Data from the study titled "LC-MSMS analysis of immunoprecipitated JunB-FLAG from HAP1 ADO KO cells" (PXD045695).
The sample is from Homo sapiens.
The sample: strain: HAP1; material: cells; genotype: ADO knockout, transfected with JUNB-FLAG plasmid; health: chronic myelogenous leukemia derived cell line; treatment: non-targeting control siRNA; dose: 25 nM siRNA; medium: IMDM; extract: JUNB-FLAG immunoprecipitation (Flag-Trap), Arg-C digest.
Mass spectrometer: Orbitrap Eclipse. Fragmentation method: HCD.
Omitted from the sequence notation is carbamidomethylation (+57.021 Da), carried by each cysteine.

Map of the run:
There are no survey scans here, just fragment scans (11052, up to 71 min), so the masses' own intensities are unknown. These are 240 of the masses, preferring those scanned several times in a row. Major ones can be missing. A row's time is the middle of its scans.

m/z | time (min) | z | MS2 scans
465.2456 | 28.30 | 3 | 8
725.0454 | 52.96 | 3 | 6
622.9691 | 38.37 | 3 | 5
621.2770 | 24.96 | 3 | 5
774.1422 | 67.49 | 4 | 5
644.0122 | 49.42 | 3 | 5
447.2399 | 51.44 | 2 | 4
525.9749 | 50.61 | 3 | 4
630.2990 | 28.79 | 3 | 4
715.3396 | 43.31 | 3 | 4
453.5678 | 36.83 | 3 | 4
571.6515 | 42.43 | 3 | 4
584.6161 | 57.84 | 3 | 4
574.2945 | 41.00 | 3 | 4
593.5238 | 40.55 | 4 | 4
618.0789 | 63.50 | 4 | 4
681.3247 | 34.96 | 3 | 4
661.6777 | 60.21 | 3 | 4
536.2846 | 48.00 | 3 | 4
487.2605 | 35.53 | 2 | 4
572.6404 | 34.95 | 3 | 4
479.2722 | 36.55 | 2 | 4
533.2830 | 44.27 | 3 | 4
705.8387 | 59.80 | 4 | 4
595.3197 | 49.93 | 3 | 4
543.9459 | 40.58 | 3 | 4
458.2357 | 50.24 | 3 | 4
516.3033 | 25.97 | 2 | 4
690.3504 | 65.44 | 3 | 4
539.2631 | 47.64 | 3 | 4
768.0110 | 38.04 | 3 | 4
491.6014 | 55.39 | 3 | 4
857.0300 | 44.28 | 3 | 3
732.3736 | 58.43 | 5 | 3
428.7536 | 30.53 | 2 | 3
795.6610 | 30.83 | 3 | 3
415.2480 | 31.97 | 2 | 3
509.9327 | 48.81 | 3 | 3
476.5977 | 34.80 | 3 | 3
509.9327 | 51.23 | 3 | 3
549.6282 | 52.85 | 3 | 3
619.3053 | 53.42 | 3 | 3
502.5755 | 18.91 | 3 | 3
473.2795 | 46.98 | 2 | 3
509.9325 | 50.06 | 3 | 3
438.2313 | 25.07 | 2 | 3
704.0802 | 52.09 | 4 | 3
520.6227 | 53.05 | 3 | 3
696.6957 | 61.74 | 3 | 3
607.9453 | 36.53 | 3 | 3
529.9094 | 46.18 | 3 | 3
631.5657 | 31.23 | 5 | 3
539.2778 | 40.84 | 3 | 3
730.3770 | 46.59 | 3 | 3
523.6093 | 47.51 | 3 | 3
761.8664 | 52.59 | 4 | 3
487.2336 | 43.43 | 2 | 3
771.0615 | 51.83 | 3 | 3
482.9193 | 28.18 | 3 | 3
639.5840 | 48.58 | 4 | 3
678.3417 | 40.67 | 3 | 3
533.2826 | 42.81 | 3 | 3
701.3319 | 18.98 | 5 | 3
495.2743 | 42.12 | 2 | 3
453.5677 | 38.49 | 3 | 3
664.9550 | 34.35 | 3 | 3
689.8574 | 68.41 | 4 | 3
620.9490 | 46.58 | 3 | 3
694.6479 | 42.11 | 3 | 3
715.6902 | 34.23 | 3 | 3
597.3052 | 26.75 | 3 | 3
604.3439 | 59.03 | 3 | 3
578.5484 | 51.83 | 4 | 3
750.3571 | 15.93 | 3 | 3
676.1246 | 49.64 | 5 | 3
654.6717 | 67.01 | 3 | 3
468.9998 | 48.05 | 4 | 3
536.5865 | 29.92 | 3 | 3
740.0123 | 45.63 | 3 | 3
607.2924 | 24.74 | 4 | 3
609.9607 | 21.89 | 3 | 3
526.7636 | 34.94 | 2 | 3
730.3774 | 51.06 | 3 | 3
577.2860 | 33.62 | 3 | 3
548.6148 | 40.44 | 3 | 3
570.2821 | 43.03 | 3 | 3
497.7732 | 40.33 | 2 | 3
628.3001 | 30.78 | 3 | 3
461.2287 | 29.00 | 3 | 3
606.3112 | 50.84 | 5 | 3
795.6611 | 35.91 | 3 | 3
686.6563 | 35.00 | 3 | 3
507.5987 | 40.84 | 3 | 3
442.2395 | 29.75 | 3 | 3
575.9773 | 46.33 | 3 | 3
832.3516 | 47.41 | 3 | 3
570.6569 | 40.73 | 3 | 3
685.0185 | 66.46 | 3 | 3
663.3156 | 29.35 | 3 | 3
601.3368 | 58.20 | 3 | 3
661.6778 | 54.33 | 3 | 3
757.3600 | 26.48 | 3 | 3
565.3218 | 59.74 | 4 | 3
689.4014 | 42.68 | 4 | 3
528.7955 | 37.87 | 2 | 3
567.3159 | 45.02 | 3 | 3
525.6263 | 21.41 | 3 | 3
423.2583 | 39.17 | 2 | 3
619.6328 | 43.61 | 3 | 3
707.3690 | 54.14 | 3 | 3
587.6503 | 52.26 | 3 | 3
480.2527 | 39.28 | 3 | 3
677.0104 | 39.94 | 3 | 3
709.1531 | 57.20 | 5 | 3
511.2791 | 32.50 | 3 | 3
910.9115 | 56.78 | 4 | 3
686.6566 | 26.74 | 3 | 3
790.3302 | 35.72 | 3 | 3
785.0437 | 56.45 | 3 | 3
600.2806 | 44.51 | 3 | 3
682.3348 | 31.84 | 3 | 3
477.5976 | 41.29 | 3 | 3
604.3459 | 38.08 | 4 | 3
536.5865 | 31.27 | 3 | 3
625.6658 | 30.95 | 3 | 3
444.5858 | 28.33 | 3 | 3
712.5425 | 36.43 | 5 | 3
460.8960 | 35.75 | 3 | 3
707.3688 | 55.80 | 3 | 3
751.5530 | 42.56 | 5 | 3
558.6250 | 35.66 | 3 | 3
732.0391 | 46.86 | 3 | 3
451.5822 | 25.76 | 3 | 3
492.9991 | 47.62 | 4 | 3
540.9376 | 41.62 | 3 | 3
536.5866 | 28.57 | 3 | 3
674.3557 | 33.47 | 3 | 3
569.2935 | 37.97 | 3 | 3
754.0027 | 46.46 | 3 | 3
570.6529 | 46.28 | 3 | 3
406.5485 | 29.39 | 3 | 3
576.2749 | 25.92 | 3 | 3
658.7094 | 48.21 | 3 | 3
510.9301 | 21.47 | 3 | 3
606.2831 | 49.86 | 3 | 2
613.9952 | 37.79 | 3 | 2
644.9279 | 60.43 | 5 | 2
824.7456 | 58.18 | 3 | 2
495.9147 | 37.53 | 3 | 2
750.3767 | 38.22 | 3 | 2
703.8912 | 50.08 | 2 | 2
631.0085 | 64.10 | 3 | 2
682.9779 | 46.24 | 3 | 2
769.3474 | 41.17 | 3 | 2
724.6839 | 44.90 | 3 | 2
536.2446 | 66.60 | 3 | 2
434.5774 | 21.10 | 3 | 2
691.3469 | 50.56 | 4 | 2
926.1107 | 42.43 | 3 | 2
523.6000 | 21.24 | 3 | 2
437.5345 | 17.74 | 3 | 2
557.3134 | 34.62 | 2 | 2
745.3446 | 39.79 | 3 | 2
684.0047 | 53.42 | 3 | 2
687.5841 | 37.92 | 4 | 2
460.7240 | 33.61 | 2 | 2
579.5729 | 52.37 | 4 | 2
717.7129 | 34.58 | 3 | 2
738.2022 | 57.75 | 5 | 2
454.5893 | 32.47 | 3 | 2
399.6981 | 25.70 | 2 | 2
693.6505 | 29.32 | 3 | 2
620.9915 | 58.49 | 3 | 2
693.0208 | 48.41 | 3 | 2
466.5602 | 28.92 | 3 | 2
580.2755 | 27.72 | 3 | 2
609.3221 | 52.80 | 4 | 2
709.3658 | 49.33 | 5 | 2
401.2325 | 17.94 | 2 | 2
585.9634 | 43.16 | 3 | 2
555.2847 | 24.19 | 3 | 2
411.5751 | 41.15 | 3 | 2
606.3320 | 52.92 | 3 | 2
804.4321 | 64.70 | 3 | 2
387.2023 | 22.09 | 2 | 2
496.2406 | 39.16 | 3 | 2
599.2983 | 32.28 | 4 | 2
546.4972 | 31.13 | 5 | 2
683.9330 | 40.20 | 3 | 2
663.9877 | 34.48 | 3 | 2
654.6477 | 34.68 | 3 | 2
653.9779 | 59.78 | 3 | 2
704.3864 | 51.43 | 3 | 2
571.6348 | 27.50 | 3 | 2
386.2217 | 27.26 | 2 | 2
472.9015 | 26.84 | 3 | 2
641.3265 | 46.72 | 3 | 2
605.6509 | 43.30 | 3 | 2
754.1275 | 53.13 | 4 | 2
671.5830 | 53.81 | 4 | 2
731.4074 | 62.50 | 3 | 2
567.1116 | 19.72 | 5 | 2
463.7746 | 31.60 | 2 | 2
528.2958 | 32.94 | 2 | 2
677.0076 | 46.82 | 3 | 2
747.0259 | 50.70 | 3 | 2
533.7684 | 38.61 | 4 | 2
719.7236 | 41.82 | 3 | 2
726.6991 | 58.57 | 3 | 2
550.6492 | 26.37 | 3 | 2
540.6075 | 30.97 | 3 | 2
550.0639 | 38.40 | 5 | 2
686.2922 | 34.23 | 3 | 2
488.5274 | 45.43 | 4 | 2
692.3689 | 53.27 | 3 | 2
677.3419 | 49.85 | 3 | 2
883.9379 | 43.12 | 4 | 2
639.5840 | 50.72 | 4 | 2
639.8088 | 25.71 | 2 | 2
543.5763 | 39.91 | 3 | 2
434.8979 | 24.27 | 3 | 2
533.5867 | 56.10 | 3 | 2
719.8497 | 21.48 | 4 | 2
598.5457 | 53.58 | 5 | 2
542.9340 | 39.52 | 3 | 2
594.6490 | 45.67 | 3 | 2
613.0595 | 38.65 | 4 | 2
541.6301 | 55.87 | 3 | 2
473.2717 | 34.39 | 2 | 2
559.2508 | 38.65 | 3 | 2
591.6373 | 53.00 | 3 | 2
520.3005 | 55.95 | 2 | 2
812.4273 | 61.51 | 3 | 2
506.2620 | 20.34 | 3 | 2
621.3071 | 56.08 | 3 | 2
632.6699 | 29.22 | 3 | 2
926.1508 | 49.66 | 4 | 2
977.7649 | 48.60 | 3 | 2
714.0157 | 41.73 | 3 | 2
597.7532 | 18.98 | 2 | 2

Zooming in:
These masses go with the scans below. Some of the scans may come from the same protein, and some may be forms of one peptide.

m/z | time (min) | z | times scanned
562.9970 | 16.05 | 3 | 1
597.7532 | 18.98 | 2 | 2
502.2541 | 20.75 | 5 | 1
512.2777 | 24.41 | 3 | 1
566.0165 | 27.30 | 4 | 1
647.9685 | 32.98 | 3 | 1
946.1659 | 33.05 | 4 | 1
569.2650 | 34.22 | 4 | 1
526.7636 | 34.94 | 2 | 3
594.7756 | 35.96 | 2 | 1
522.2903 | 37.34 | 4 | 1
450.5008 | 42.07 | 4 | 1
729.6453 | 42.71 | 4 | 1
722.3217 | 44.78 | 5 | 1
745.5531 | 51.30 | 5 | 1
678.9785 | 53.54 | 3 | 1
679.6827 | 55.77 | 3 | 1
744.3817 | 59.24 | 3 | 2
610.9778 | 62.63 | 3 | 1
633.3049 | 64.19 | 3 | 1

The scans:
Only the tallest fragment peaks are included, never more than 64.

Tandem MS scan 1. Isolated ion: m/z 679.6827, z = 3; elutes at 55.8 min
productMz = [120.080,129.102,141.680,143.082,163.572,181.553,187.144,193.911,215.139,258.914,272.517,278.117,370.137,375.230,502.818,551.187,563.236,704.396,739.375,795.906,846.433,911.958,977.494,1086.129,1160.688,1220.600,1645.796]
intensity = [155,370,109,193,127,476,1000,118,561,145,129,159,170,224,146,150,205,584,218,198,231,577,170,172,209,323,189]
Peptide: TLMTIEKDQCISELISR
Match confidence: secure
Protein: RB1-inducible coiled-coil protein 1 (RB1CC1, Q8TDY2)
Ions assigned: 187.144 (a2), 215.139 (b2), 375.230 (y3), 704.396 (y6), 739.375 (y12²⁺), 795.906 (y13²⁺), 846.433 (y14²⁺), 911.958 (y15²⁺), 977.494 (y8), 1220.600 (y10), 1645.796 (b14-NH3)

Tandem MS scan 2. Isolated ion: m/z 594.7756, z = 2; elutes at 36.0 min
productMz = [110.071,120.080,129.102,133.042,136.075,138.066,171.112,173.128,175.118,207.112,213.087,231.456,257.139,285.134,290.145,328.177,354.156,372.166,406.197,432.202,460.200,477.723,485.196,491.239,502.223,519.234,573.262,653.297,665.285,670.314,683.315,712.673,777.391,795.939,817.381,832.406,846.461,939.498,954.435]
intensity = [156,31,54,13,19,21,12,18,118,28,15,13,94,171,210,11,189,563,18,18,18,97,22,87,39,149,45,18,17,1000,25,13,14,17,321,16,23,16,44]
Peptide: SFHFPAPDDR
Match confidence: secure
Protein: Insulin-like growth factor-binding protein-like 1 (IGFBPL1, Q8WX77)
Ions assigned: 110.071 (H immonium), 120.080 (F immonium), 175.118 (y1), 207.112 (a2), 213.087 (int. PD), 257.139 (int. FH-CO), 285.134 (int. FH), 290.145 (y2), 354.156 (b3-H2O), 372.166 (b3), 432.202 (int. FHF), 477.723 (y8²⁺), 485.196 (y4-NH3), 491.239 (a4), 502.223 (y4), 519.234 (b4), 573.262 (y5), 670.314 (y6), 817.381 (y7), 954.435 (y8)

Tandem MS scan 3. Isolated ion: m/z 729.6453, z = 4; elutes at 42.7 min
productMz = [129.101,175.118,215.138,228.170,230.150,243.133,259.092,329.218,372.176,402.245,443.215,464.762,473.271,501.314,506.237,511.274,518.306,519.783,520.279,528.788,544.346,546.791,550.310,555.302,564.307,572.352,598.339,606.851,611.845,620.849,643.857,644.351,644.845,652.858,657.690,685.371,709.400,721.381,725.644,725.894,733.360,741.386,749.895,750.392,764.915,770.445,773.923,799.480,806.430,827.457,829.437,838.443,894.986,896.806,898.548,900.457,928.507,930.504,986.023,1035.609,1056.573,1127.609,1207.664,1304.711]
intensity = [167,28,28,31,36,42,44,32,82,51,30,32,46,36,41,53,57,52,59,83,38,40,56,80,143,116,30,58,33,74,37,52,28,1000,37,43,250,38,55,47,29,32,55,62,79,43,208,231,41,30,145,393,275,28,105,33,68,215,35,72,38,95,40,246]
Peptide: KVTKSPEGTQALEELPGDHVNIAVQVR
Match confidence: secure
Protein: Insulin-like growth factor-binding protein-like 1 (IGFBPL1, Q8WX77)
Ions assigned: 175.118 (y1), 215.138 (int. LE-CO), 228.170 (b2), 230.150 (int. TK), 243.133 (int. LE), 259.092 (int. EE), 329.218 (b3), 372.176 (int. LEE), 402.245 (y3), 443.215 (int. ALEE), 464.762 (b9²⁺), 473.271 (y13³⁺), 501.314 (y4), 506.237 (int. PGDHV), 518.306 (y9²⁺), 519.783 (b10-H2O²⁺), 520.279 (b10-NH3²⁺), 528.788 (b10²⁺), 544.346 (b5), 555.302 (b11-H2O²⁺), 564.307 (b11²⁺), 572.352 (y5), 611.845 (b12-H2O²⁺), 620.849 (b12²⁺), 643.857 (y12-H2O²⁺), 644.351 (y12-NH3²⁺), 652.858 (y12²⁺), 685.371 (b13²⁺), 709.400 (y13²⁺), 741.386 (b14-NH3²⁺), 749.895 (b14²⁺), 750.392 (b14²⁺ M+1), 764.915 (y14-H2O²⁺), 770.445 (b7), 773.923 (y14²⁺), 799.480 (y7), 806.430 (b15²⁺), 827.457 (b8), 829.437 (y15-H2O²⁺), 838.443 (y15²⁺), 894.986 (y16²⁺), 896.806 (y25³⁺), 898.548 (y8), 928.507 (b9), 930.504 (y17²⁺), 986.023 (y18-NH3²⁺), 1035.609 (y9), 1056.573 (b10), 1127.609 (b11), 1207.664 (y11), 1304.711 (y12)

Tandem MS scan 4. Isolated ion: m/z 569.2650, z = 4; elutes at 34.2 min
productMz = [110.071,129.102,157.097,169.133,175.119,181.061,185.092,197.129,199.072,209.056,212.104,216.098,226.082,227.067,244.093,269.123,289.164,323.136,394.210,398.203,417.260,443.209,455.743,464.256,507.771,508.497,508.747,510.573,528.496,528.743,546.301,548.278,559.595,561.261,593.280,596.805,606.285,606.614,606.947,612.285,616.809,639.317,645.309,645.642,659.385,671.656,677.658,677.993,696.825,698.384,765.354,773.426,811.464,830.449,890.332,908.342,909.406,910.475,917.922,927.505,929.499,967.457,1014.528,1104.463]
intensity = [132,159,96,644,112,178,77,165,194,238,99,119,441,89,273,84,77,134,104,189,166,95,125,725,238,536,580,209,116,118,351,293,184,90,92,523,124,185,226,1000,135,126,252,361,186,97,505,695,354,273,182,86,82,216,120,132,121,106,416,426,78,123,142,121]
Peptide: ENPVGTFHCSMSPGNLEKNR
Match confidence: secure
Protein: Tyrosine-protein phosphatase non-receptor type 9 (PTPN9, P43378)
Ions assigned: 110.071 (H immonium), 129.102 (int. VG-CO), 157.097 (int. VG), 169.133 (int. PV-CO), 175.119 (y1), 185.092 (int. SP), 197.129 (int. PV), 212.104 (int. NP), 216.098 (a2), 226.082 (b2-H2O), 227.067 (b2-NH3), 244.093 (b2), 269.123 (int. PGN), 289.164 (y2), 323.136 (b3-H2O), 417.260 (y3), 455.743 (y8-NH3²⁺), 464.256 (y8²⁺), 507.771 (y9²⁺), 508.497 (y18⁴⁺), 508.747 (y18⁴⁺ M+1), 510.573 (y13³⁺), 546.301 (y4), 559.595 (y14³⁺), 593.280 (y15³⁺), 612.285 (y16³⁺), 616.809 (y11²⁺), 645.309 (y17³⁺), 645.642 (y17³⁺ M+1), 659.385 (y5), 677.658 (y18³⁺), 677.993 (y18³⁺ M+1), 696.825 (y12²⁺), 765.354 (y13²⁺), 773.426 (y6), 830.449 (y7), 909.406 (y16-NH3²⁺), 910.475 (y8-NH3), 917.922 (y16²⁺), 927.505 (y8), 967.457 (y17²⁺), 1014.528 (y9)

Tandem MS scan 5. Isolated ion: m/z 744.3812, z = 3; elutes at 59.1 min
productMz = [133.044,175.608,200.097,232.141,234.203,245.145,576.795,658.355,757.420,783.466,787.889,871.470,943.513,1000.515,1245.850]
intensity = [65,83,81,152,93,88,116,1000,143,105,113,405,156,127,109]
Peptide: no confident match

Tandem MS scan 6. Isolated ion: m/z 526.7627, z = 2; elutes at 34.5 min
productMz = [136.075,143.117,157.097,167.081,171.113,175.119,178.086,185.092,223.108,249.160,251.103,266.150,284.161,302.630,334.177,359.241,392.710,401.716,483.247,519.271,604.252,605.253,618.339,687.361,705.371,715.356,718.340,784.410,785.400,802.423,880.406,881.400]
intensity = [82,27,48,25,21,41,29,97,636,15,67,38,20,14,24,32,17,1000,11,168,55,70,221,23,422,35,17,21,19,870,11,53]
Peptide: SYPSVCALR
Match confidence: secure
Protein: Insulin-like growth factor-binding protein-like 1 (IGFBPL1, Q8WX77)
Ions assigned: 136.075 (Y immonium), 157.097 (int. PS-CO), 167.081 (int. PS-H2O), 175.119 (y1), 185.092 (int. PS), 223.108 (a2), 251.103 (b2), 266.150 (int. PSV-H2O), 284.161 (int. PSV), 359.241 (y3), 392.710 (y7-H2O²⁺), 401.716 (y7²⁺), 483.247 (y8²⁺), 519.271 (y4), 618.339 (y5), 687.361 (y6-H2O), 705.371 (y6), 784.410 (y7-H2O), 785.400 (y7-NH3), 802.423 (y7)

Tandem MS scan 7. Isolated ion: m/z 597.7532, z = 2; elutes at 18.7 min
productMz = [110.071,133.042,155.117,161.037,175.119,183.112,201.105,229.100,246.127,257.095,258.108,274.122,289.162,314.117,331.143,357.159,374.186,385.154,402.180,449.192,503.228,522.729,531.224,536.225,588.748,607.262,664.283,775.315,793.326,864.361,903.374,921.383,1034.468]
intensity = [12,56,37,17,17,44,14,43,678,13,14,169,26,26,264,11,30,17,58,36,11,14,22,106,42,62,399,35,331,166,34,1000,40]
Peptide: CLGAEGASCGGR
Match confidence: secure
Protein: Insulin-like growth factor-binding protein-like 1 (IGFBPL1, Q8WX77)
Ions assigned: 133.042 (a1), 175.119 (y1), 246.127 (a2), 258.108 (int. GAE), 274.122 (b2), 289.162 (y3), 331.143 (b3), 374.186 (a4), 402.180 (b4), 449.192 (y4), 503.228 (a5), 531.224 (b5), 536.225 (y5), 588.748 (precursor-H2O²⁺), 607.262 (y6), 664.283 (y7), 775.315 (y8-H2O), 793.326 (y8), 864.361 (y9), 903.374 (y10-H2O), 921.383 (y10), 1034.468 (y11)

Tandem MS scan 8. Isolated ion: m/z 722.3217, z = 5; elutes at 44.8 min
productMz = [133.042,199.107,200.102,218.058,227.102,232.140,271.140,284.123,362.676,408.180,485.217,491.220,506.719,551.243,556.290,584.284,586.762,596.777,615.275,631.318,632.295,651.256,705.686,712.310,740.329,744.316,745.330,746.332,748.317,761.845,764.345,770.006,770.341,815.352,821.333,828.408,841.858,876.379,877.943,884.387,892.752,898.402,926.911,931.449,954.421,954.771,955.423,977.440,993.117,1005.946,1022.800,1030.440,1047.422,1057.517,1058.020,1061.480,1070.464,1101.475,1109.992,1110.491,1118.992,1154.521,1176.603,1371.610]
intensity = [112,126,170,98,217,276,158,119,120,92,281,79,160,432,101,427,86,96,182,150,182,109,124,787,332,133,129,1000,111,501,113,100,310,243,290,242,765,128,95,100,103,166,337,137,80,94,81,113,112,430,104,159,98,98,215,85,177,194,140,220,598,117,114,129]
Peptide: CGPGLVCASQAAGAAPEGTGLCVCAQRGTVCGSDGR
Match confidence: secure
Protein: Insulin-like growth factor-binding protein-like 1 (IGFBPL1, Q8WX77)
Ions assigned: 133.042 (a1), 199.107 (int. PE-CO), 200.102 (int. QA), 218.058 (b2), 227.102 (int. PE), 232.140 (y2), 271.140 (int. QAA), 284.123 (int. PEG), 485.217 (b5), 491.220 (y5), 556.290 (a6), 584.284 (b6), 596.777 (y11²⁺), 632.295 (y12²⁺), 651.256 (y6), 712.310 (y13²⁺), 744.316 (b7), 746.332 (y21³⁺), 761.845 (y14²⁺), 770.006 (y22³⁺), 815.352 (b8), 841.858 (y15²⁺), 898.402 (y16²⁺), 926.911 (y17²⁺), 955.423 (y29³⁺), 977.440 (y18²⁺), 1005.946 (y19²⁺), 1030.440 (b10), 1070.464 (y20²⁺), 1101.475 (b11), 1109.992 (y21-H2O²⁺), 1110.491 (y21-H2O²⁺ M+1), 1118.992 (y21²⁺), 1154.521 (y22²⁺), 1371.610 (b15)

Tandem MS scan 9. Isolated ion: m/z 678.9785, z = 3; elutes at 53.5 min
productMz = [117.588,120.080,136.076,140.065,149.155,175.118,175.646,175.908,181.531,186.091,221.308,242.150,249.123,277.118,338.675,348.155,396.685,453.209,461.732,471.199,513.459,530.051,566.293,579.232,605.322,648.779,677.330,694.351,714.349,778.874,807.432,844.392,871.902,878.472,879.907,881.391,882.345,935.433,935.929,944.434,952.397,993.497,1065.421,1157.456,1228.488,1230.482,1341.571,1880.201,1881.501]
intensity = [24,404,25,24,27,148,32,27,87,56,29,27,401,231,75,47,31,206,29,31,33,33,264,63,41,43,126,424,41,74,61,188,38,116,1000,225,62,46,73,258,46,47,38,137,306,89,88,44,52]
Peptide: FEAMERYDDAIQLYDR
Match confidence: secure
Protein: ER membrane protein complex subunit 2 (EMC2, Q15006)
Ions assigned: 120.080 (F immonium), 136.076 (Y immonium), 175.118 (y1), 242.150 (int. IQ), 249.123 (a2), 277.118 (b2), 338.675 (y5-H2O²⁺), 348.155 (b3), 453.209 (y3), 566.293 (y4), 579.232 (b9²⁺), 677.330 (y5-NH3), 694.351 (y5), 714.349 (y11²⁺), 778.874 (y12²⁺), 807.432 (y6), 844.392 (y13²⁺), 878.472 (y7), 879.907 (y14²⁺), 935.433 (y15-H2O²⁺), 935.929 (y15-H2O²⁺ M+1), 944.434 (y15²⁺), 993.497 (y8), 1157.456 (b9), 1228.488 (b10), 1341.571 (b11)

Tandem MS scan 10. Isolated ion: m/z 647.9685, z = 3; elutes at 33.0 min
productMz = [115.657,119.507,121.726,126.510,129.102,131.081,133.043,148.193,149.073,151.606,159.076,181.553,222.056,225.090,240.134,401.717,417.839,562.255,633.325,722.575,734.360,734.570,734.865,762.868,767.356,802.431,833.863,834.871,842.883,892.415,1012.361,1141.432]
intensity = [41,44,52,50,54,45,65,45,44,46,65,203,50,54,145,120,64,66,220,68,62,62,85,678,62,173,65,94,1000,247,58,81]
Peptide: GTVCGSDGRSYPSVCALR
Match confidence: probable
Protein: Insulin-like growth factor-binding protein-like 1 (IGFBPL1, Q8WX77)
Ions assigned: 131.081 (a2), 133.043 (C(cam) immonium), 159.076 (b2), 240.134 (b3-H2O), 401.717 (y7²⁺), 562.255 (y15³⁺), 633.325 (y11²⁺), 734.360 (y13²⁺), 734.865 (y13²⁺ M+1), 762.868 (y14²⁺), 802.431 (y7), 842.883 (y15²⁺), 892.415 (y16²⁺)

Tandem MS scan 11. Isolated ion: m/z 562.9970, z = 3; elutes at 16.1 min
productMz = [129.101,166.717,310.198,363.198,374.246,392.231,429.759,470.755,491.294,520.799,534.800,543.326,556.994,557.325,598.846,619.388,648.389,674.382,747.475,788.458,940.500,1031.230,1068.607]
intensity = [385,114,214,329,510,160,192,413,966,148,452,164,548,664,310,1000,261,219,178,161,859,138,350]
Peptide: [+42.0106]-LQITNASLGLRFRR
Match confidence: uncertain
Protein: Phospholipid transfer protein (PLTP, P55058), if the peptide is right
Ions assigned: 374.246 (y5²⁺), 556.994 (precursor-H2O³⁺), 557.325 (precursor-NH3³⁺), 747.475 (y5), 940.500 (b9)

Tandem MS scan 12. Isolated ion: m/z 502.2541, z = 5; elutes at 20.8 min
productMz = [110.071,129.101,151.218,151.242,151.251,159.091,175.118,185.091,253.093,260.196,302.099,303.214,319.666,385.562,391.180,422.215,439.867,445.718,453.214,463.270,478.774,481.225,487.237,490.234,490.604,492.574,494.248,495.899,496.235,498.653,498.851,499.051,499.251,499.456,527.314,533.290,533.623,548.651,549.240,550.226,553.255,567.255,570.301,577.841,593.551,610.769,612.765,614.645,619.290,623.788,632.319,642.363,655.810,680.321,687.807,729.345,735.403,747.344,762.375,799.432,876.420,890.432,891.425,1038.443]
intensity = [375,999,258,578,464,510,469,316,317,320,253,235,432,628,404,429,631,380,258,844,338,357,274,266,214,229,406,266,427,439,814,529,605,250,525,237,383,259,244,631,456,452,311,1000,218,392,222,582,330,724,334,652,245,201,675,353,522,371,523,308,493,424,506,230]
Peptide: KISYSRIPESETESTASAPNSPR
Match confidence: uncertain
Protein: Son of sevenless homolog 1 (SOS1, Q07889), if the peptide is right
Ions assigned: 175.118 (y1), 494.248 (y10²⁺), 498.653 (precursor-H2O⁵⁺), 498.851 (precursor-NH3⁵⁺), 499.051 (precursor-NH3⁵⁺ M+1), 499.251 (precursor-NH3⁵⁺ M+2), 499.456 (precursor-NH3⁵⁺ M+3), 570.301 (y5), 735.403 (b6), 890.432 (b16²⁺)

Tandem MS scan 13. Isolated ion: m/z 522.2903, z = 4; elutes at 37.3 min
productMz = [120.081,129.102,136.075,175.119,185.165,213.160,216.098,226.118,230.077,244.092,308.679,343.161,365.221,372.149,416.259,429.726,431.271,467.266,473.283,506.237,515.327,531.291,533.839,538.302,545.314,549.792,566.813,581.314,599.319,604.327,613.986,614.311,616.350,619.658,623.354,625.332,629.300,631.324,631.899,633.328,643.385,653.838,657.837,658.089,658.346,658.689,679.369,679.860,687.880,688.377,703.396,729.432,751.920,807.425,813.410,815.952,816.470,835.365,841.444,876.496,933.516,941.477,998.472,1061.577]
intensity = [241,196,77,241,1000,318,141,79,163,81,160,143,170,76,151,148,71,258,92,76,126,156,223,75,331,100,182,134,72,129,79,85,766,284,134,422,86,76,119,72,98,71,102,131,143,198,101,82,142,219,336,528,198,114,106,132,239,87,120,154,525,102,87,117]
Peptide: LVNEQKELAQGFLANQKR
Match confidence: secure
Protein: RB1-inducible coiled-coil protein 1 (RB1CC1, Q8TDY2)
Ions assigned: 120.081 (F immonium), 175.119 (y1), 185.165 (a2), 213.160 (b2), 216.098 (int. NE-CO), 244.092 (int. NE), 308.679 (y5²⁺), 343.161 (int. VNE), 365.221 (y6²⁺), 372.149 (int. NEQ), 431.271 (y3), 467.266 (y8²⁺), 531.291 (y9²⁺), 545.314 (y4), 566.813 (y10²⁺), 599.319 (y5-NH3), 616.350 (y5), 623.354 (y11²⁺), 625.332 (y16³⁺), 658.346 (y17³⁺), 687.880 (y12²⁺), 688.377 (y12²⁺ M+1), 729.432 (y6), 751.920 (y13²⁺), 815.952 (y14²⁺), 841.444 (b7), 876.496 (y7), 933.516 (y8), 1061.577 (y9)

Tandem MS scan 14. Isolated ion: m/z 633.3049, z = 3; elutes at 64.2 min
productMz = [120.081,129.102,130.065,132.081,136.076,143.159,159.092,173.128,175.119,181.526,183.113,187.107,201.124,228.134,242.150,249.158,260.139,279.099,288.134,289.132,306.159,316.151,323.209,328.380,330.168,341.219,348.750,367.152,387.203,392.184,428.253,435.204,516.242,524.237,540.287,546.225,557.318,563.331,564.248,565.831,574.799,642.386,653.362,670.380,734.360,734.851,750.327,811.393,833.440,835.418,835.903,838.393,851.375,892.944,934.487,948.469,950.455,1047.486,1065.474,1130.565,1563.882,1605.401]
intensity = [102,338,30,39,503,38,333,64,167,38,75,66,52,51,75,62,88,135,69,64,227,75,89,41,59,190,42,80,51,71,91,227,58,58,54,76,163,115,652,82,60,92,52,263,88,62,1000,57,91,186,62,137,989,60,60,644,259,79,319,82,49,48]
Peptide: [+42.0106]-AKVSELYDVTWEEMR
Match confidence: secure
Protein: ER membrane protein complex subunit 2 (EMC2, Q15006)
Ions assigned: 136.076 (Y immonium), 159.092 (W immonium), 173.128 (int. VT-CO), 175.119 (y1), 183.113 (int. VT-H2O), 187.107 (int. VS), 201.124 (int. VT), 242.150 (b2), 260.139 (int. TW-CO), 279.099 (int. YD), 288.134 (int. TW), 289.132 (y2-NH3), 306.159 (y2), 316.151 (int. VSE), 323.209 (b3-H2O), 330.168 (int. SEL), 341.219 (b3), 367.152 (y5-NH3²⁺), 387.203 (int. VTW), 392.184 (int. LYD), 428.253 (b4), 435.204 (y3), 524.237 (y8-H2O²⁺), 546.225 (int. TWEE), 564.248 (y4), 574.799 (b10²⁺), 642.386 (a6), 653.362 (b6-NH3), 670.380 (b6), 750.327 (y5), 833.440 (b7), 851.375 (y6), 892.944 (y14²⁺), 948.469 (b8), 950.455 (y7), 1065.474 (y8), 1130.565 (b10-H2O)

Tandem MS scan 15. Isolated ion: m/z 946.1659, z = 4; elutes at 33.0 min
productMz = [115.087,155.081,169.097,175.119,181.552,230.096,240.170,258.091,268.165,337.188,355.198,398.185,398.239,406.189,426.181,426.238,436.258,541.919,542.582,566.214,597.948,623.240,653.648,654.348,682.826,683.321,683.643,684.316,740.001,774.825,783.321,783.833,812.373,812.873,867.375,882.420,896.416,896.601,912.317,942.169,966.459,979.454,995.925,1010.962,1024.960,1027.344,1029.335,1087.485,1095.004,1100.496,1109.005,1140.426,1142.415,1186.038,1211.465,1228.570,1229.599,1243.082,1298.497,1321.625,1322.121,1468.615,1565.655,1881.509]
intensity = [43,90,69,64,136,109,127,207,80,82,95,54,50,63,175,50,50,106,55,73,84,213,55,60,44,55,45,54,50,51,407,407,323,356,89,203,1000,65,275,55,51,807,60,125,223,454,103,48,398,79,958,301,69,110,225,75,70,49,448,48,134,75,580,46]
Peptide: RPKCGPCRPEGCPAPAPCPAPGISALDECGCCAR
Match confidence: probable
Protein: Insulin-like growth factor-binding protein-like 1 (IGFBPL1, Q8WX77)
Ions assigned: 155.081 (int. GP), 169.097 (int. PA), 175.119 (y1), 230.096 (int. PC-CO), 258.091 (int. PC), 268.165 (int. PGI), 337.188 (int. PAPA), 355.198 (int. PGIS), 406.189 (y3), 426.181 (int. CPAP), 426.238 (int. PGISA), 436.258 (int. PAPGI), 541.919 (b14³⁺), 566.214 (y4), 597.948 (b16³⁺), 623.240 (y5), 683.643 (b18³⁺), 774.825 (y14-NH3²⁺), 812.373 (b14²⁺), 812.873 (b14²⁺ M+1), 867.375 (y16²⁺), 896.416 (b16²⁺), 912.317 (y7), 995.925 (y18²⁺), 1024.960 (b18²⁺), 1027.344 (y8), 1100.496 (b20-NH3²⁺), 1109.005 (b20²⁺), 1140.426 (y9), 1186.038 (b22²⁺), 1211.465 (y10), 1298.497 (y11), 1321.625 (b25²⁺), 1322.121 (b25²⁺ M+1), 1468.615 (y13), 1565.655 (y14)

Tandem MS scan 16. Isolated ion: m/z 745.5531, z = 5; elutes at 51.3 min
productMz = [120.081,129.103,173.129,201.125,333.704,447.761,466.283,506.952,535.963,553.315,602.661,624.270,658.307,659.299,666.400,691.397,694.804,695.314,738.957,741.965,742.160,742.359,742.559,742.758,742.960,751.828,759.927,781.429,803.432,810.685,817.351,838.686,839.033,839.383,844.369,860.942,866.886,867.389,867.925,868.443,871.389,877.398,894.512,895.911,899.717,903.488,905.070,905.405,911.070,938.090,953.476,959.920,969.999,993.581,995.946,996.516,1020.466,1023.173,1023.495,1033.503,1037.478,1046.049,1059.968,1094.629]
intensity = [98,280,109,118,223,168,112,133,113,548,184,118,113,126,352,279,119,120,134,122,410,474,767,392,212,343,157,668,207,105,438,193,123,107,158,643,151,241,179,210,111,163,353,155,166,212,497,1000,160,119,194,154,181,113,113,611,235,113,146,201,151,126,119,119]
Peptide: KEDEGVYQCHAANMVGEAESHSTVTVLDLSKYR
Match confidence: secure
Protein: Insulin-like growth factor-binding protein-like 1 (IGFBPL1, Q8WX77)
Ions assigned: 173.129 (int. TV-CO), 201.125 (int. TV), 333.704 (y5²⁺), 447.761 (y7²⁺), 466.283 (y3), 506.952 (y13³⁺), 535.963 (y14³⁺), 553.315 (y4), 602.661 (y16³⁺), 658.307 (b6), 666.400 (y5), 691.397 (y12²⁺), 694.804 (b12²⁺), 741.965 (precursor-H2O⁵⁺), 742.160 (precursor-NH3⁵⁺), 742.359 (precursor-NH3⁵⁺ M+1), 742.559 (precursor-NH3⁵⁺ M+2), 742.758 (precursor-NH3⁵⁺ M+3), 751.828 (b13²⁺), 759.927 (y13²⁺), 781.429 (y6), 803.432 (y14²⁺), 810.685 (b22³⁺), 817.351 (b14²⁺), 844.369 (b23³⁺), 866.886 (b15²⁺), 867.389 (b15²⁺ M+1), 877.398 (b24³⁺), 894.512 (y7), 903.488 (y16²⁺), 911.070 (b25³⁺), 959.920 (b17²⁺), 993.581 (y8), 996.516 (y18²⁺), 1046.049 (y19²⁺), 1059.968 (b19²⁺), 1094.629 (y9)

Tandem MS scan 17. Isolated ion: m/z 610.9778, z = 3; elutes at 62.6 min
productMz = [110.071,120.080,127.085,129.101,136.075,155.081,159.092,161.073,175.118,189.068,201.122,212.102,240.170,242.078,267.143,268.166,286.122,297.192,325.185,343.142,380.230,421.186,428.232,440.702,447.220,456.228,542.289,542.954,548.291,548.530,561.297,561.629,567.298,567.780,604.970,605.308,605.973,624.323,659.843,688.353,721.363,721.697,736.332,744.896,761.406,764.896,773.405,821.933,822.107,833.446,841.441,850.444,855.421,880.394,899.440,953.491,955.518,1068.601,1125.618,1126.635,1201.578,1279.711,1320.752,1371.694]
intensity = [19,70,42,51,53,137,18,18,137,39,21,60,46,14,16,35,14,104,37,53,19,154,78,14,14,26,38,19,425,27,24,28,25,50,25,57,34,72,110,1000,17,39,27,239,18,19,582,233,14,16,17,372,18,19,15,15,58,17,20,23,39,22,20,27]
Peptide: MGPGIGAILERSIDMDR
Match confidence: secure
Protein: Myelin expression factor 2 (MYEF2, Q9P2K5)
Ions assigned: 127.085 (int. GP-CO), 155.081 (int. GP), 161.073 (a2), 175.118 (y1), 189.068 (b2), 201.122 (int. SI), 212.102 (int. GPG), 268.166 (int. PGI), 286.122 (b3), 325.185 (int. GPGI), 343.142 (b4), 421.186 (y3), 428.232 (a5), 456.228 (b5), 548.291 (y15³⁺), 567.298 (y16³⁺), 567.780 (y9²⁺), 604.970 (precursor-H2O³⁺), 605.308 (precursor-NH3³⁺), 624.323 (y10²⁺), 659.843 (y11²⁺), 688.353 (y12²⁺), 736.332 (y6), 744.896 (y13²⁺), 764.896 (y14-NH3²⁺), 773.405 (y14²⁺), 821.933 (y15²⁺), 841.441 (y16-H2O²⁺), 850.444 (y16²⁺)

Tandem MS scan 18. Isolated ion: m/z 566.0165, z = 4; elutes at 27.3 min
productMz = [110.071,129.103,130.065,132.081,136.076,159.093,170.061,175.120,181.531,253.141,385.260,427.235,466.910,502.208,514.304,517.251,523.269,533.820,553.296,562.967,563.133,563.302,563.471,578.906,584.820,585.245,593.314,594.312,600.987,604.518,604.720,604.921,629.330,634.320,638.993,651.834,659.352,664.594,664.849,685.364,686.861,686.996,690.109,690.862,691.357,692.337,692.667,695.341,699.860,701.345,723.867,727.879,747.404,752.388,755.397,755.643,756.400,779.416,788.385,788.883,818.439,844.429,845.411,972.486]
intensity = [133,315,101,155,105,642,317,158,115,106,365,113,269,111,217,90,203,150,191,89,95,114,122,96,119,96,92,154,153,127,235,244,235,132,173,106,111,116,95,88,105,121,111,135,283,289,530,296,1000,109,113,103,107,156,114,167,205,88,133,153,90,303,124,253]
Peptide: WCDCKLPNSKQSQDEPLR
Match confidence: secure
Protein: TAR DNA-binding protein 43 (TARDBP, Q13148)
Ions assigned: 159.093 (W immonium), 175.120 (y1), 385.260 (y3), 427.235 (int. PNSK), 466.910 (y12³⁺), 514.304 (y4), 517.251 (int. DCKL), 594.312 (y10²⁺), 629.330 (y5), 638.993 (y16³⁺), 690.862 (y12-H2O²⁺), 691.357 (y12-NH3²⁺), 692.337 (y17³⁺), 692.667 (y17³⁺ M+1), 699.860 (y12²⁺), 747.404 (y13-H2O²⁺), 756.400 (y13²⁺), 844.429 (y7), 972.486 (y8)

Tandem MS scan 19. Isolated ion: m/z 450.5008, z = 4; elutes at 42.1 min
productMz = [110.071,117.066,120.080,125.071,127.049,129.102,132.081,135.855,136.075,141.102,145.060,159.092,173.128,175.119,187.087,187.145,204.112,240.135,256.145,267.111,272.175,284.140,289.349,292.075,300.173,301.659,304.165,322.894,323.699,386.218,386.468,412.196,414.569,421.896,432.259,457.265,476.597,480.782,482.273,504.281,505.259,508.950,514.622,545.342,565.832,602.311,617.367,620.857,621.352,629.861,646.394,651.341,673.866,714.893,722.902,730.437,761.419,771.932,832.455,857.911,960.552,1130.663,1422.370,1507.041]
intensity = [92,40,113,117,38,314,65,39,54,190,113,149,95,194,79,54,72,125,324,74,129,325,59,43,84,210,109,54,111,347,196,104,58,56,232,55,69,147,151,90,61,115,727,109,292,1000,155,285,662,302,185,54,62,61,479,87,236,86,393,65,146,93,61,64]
Peptide: GSLPWQGLKADTLKER
Match confidence: secure
Protein: Casein kinase I isoform gamma-1 (CSNK1G1, Q9HCP0) (or a close relative)
Ions assigned: 117.066 (a2), 127.049 (b2-H2O), 145.060 (b2), 159.092 (W immonium), 175.119 (y1), 240.135 (b3-H2O), 256.145 (int. PW-CO), 284.140 (int. PW), 304.165 (y2), 323.699 (y5²⁺), 386.218 (y13⁴⁺), 386.468 (y13⁴⁺ M+1), 432.259 (y3), 480.782 (y8²⁺), 482.273 (y12³⁺), 514.622 (y13³⁺), 545.342 (y4), 565.832 (y10²⁺), 620.857 (y11-H2O²⁺), 621.352 (y11-NH3²⁺), 629.861 (y11²⁺), 646.394 (y5), 722.902 (y12²⁺), 761.419 (y6), 832.455 (y7), 960.552 (y8), 1130.663 (y10)

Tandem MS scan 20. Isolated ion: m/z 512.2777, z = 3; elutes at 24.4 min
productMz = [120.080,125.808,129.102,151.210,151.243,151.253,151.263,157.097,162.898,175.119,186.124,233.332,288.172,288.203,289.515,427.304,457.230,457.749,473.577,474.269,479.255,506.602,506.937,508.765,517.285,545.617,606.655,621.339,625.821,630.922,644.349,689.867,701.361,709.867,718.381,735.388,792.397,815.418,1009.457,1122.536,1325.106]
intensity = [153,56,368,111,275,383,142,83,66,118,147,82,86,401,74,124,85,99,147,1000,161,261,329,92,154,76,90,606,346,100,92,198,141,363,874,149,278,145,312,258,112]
Peptide: VGKKIGCGNFGELR
Match confidence: secure
Protein: Casein kinase I isoform gamma-1 (CSNK1G1, Q9HCP0) (or a close relative)
Ions assigned: 120.080 (F immonium), 129.102 (a2), 157.097 (b2), 175.119 (y1), 186.124 (int. GK), 288.203 (y2), 427.304 (int. GKKI), 457.749 (b9²⁺), 474.269 (y4), 479.255 (y13³⁺), 506.602 (precursor-NH3³⁺), 506.937 (precursor-NH3³⁺ M+1), 621.339 (y5), 625.821 (y11²⁺), 689.867 (y12²⁺), 709.867 (y13-NH3²⁺), 718.381 (y13²⁺), 735.388 (y6), 792.397 (y7), 1009.457 (y9), 1122.536 (y10)

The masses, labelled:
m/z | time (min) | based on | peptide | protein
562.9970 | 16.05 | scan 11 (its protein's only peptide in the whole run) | [+42.0106]-LQITNASLGLRFRR (uncertain) | PLTP, if the peptide is right (rests on one peptide)
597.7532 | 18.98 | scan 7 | CLGAEGASCGGR | IGFBPL1
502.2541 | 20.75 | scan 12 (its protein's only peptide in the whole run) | KISYSRIPESETESTASAPNSPR (only a guess) | SOS1, if the peptide is right (rests on one peptide)
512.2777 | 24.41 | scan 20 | VGKKIGCGNFGELR | CSNK1G1 (or a close relative)
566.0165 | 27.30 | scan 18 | WCDCKLPNSKQSQDEPLR | TARDBP
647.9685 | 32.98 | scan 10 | GTVCGSDGRSYPSVCALR | IGFBPL1
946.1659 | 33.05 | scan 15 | RPKCGPCRPEGCPAPAPCPAPGISALDECGCCAR | IGFBPL1
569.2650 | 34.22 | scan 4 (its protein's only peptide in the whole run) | ENPVGTFHCSMSPGNLEKNR | PTPN9 (rests on one peptide)
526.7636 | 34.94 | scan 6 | SYPSVCALR | IGFBPL1
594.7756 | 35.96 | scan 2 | SFHFPAPDDR | IGFBPL1
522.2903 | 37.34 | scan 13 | LVNEQKELAQGFLANQKR | RB1CC1
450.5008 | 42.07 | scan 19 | GSLPWQGLKADTLKER | CSNK1G1 (or a close relative)
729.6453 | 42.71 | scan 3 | KVTKSPEGTQALEELPGDHVNIAVQVR | IGFBPL1
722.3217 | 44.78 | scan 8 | CGPGLVCASQAAGAAPEGTGLCVCAQRGTVCGSDGR | IGFBPL1
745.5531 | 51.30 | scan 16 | KEDEGVYQCHAANMVGEAESHSTVTVLDLSKYR | IGFBPL1
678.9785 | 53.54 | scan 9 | FEAMERYDDAIQLYDR | EMC2
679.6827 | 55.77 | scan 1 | TLMTIEKDQCISELISR | RB1CC1
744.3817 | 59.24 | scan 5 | unlabelled | -
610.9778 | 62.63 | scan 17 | MGPGIGAILERSIDMDR | MYEF2
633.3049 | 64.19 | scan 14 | [+42.0106]-AKVSELYDVTWEEMR | EMC2

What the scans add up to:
- Scans 1 and 13: 2 peptides of RB1-inducible coiled-coil protein 1 (RB1CC1, Q8TDY2). These scans cover residues 382-399 and 1127-1143 of its 1594 residues.
- Scans 2, 3, 6, 7, 8, 10, 15 and 16: 8 peptides of Insulin-like growth factor-binding protein-like 1 (IGFBPL1, Q8WX77). These scans cover residues 35-80, 85-129, 190-216 and 235-277 of its 278 residues.
- Scans 9 and 14: 2 peptides of ER membrane protein complex subunit 2 (EMC2, Q15006). These scans cover residues 2-16 and 97-112 of its 297 residues.
- Scans 19 and 20: 2 peptides of Casein kinase I isoform gamma-1 (CSNK1G1, Q9HCP0). These scans cover residues 46-59 and 247-262 of its 422 residues. Each could also come from a close relative.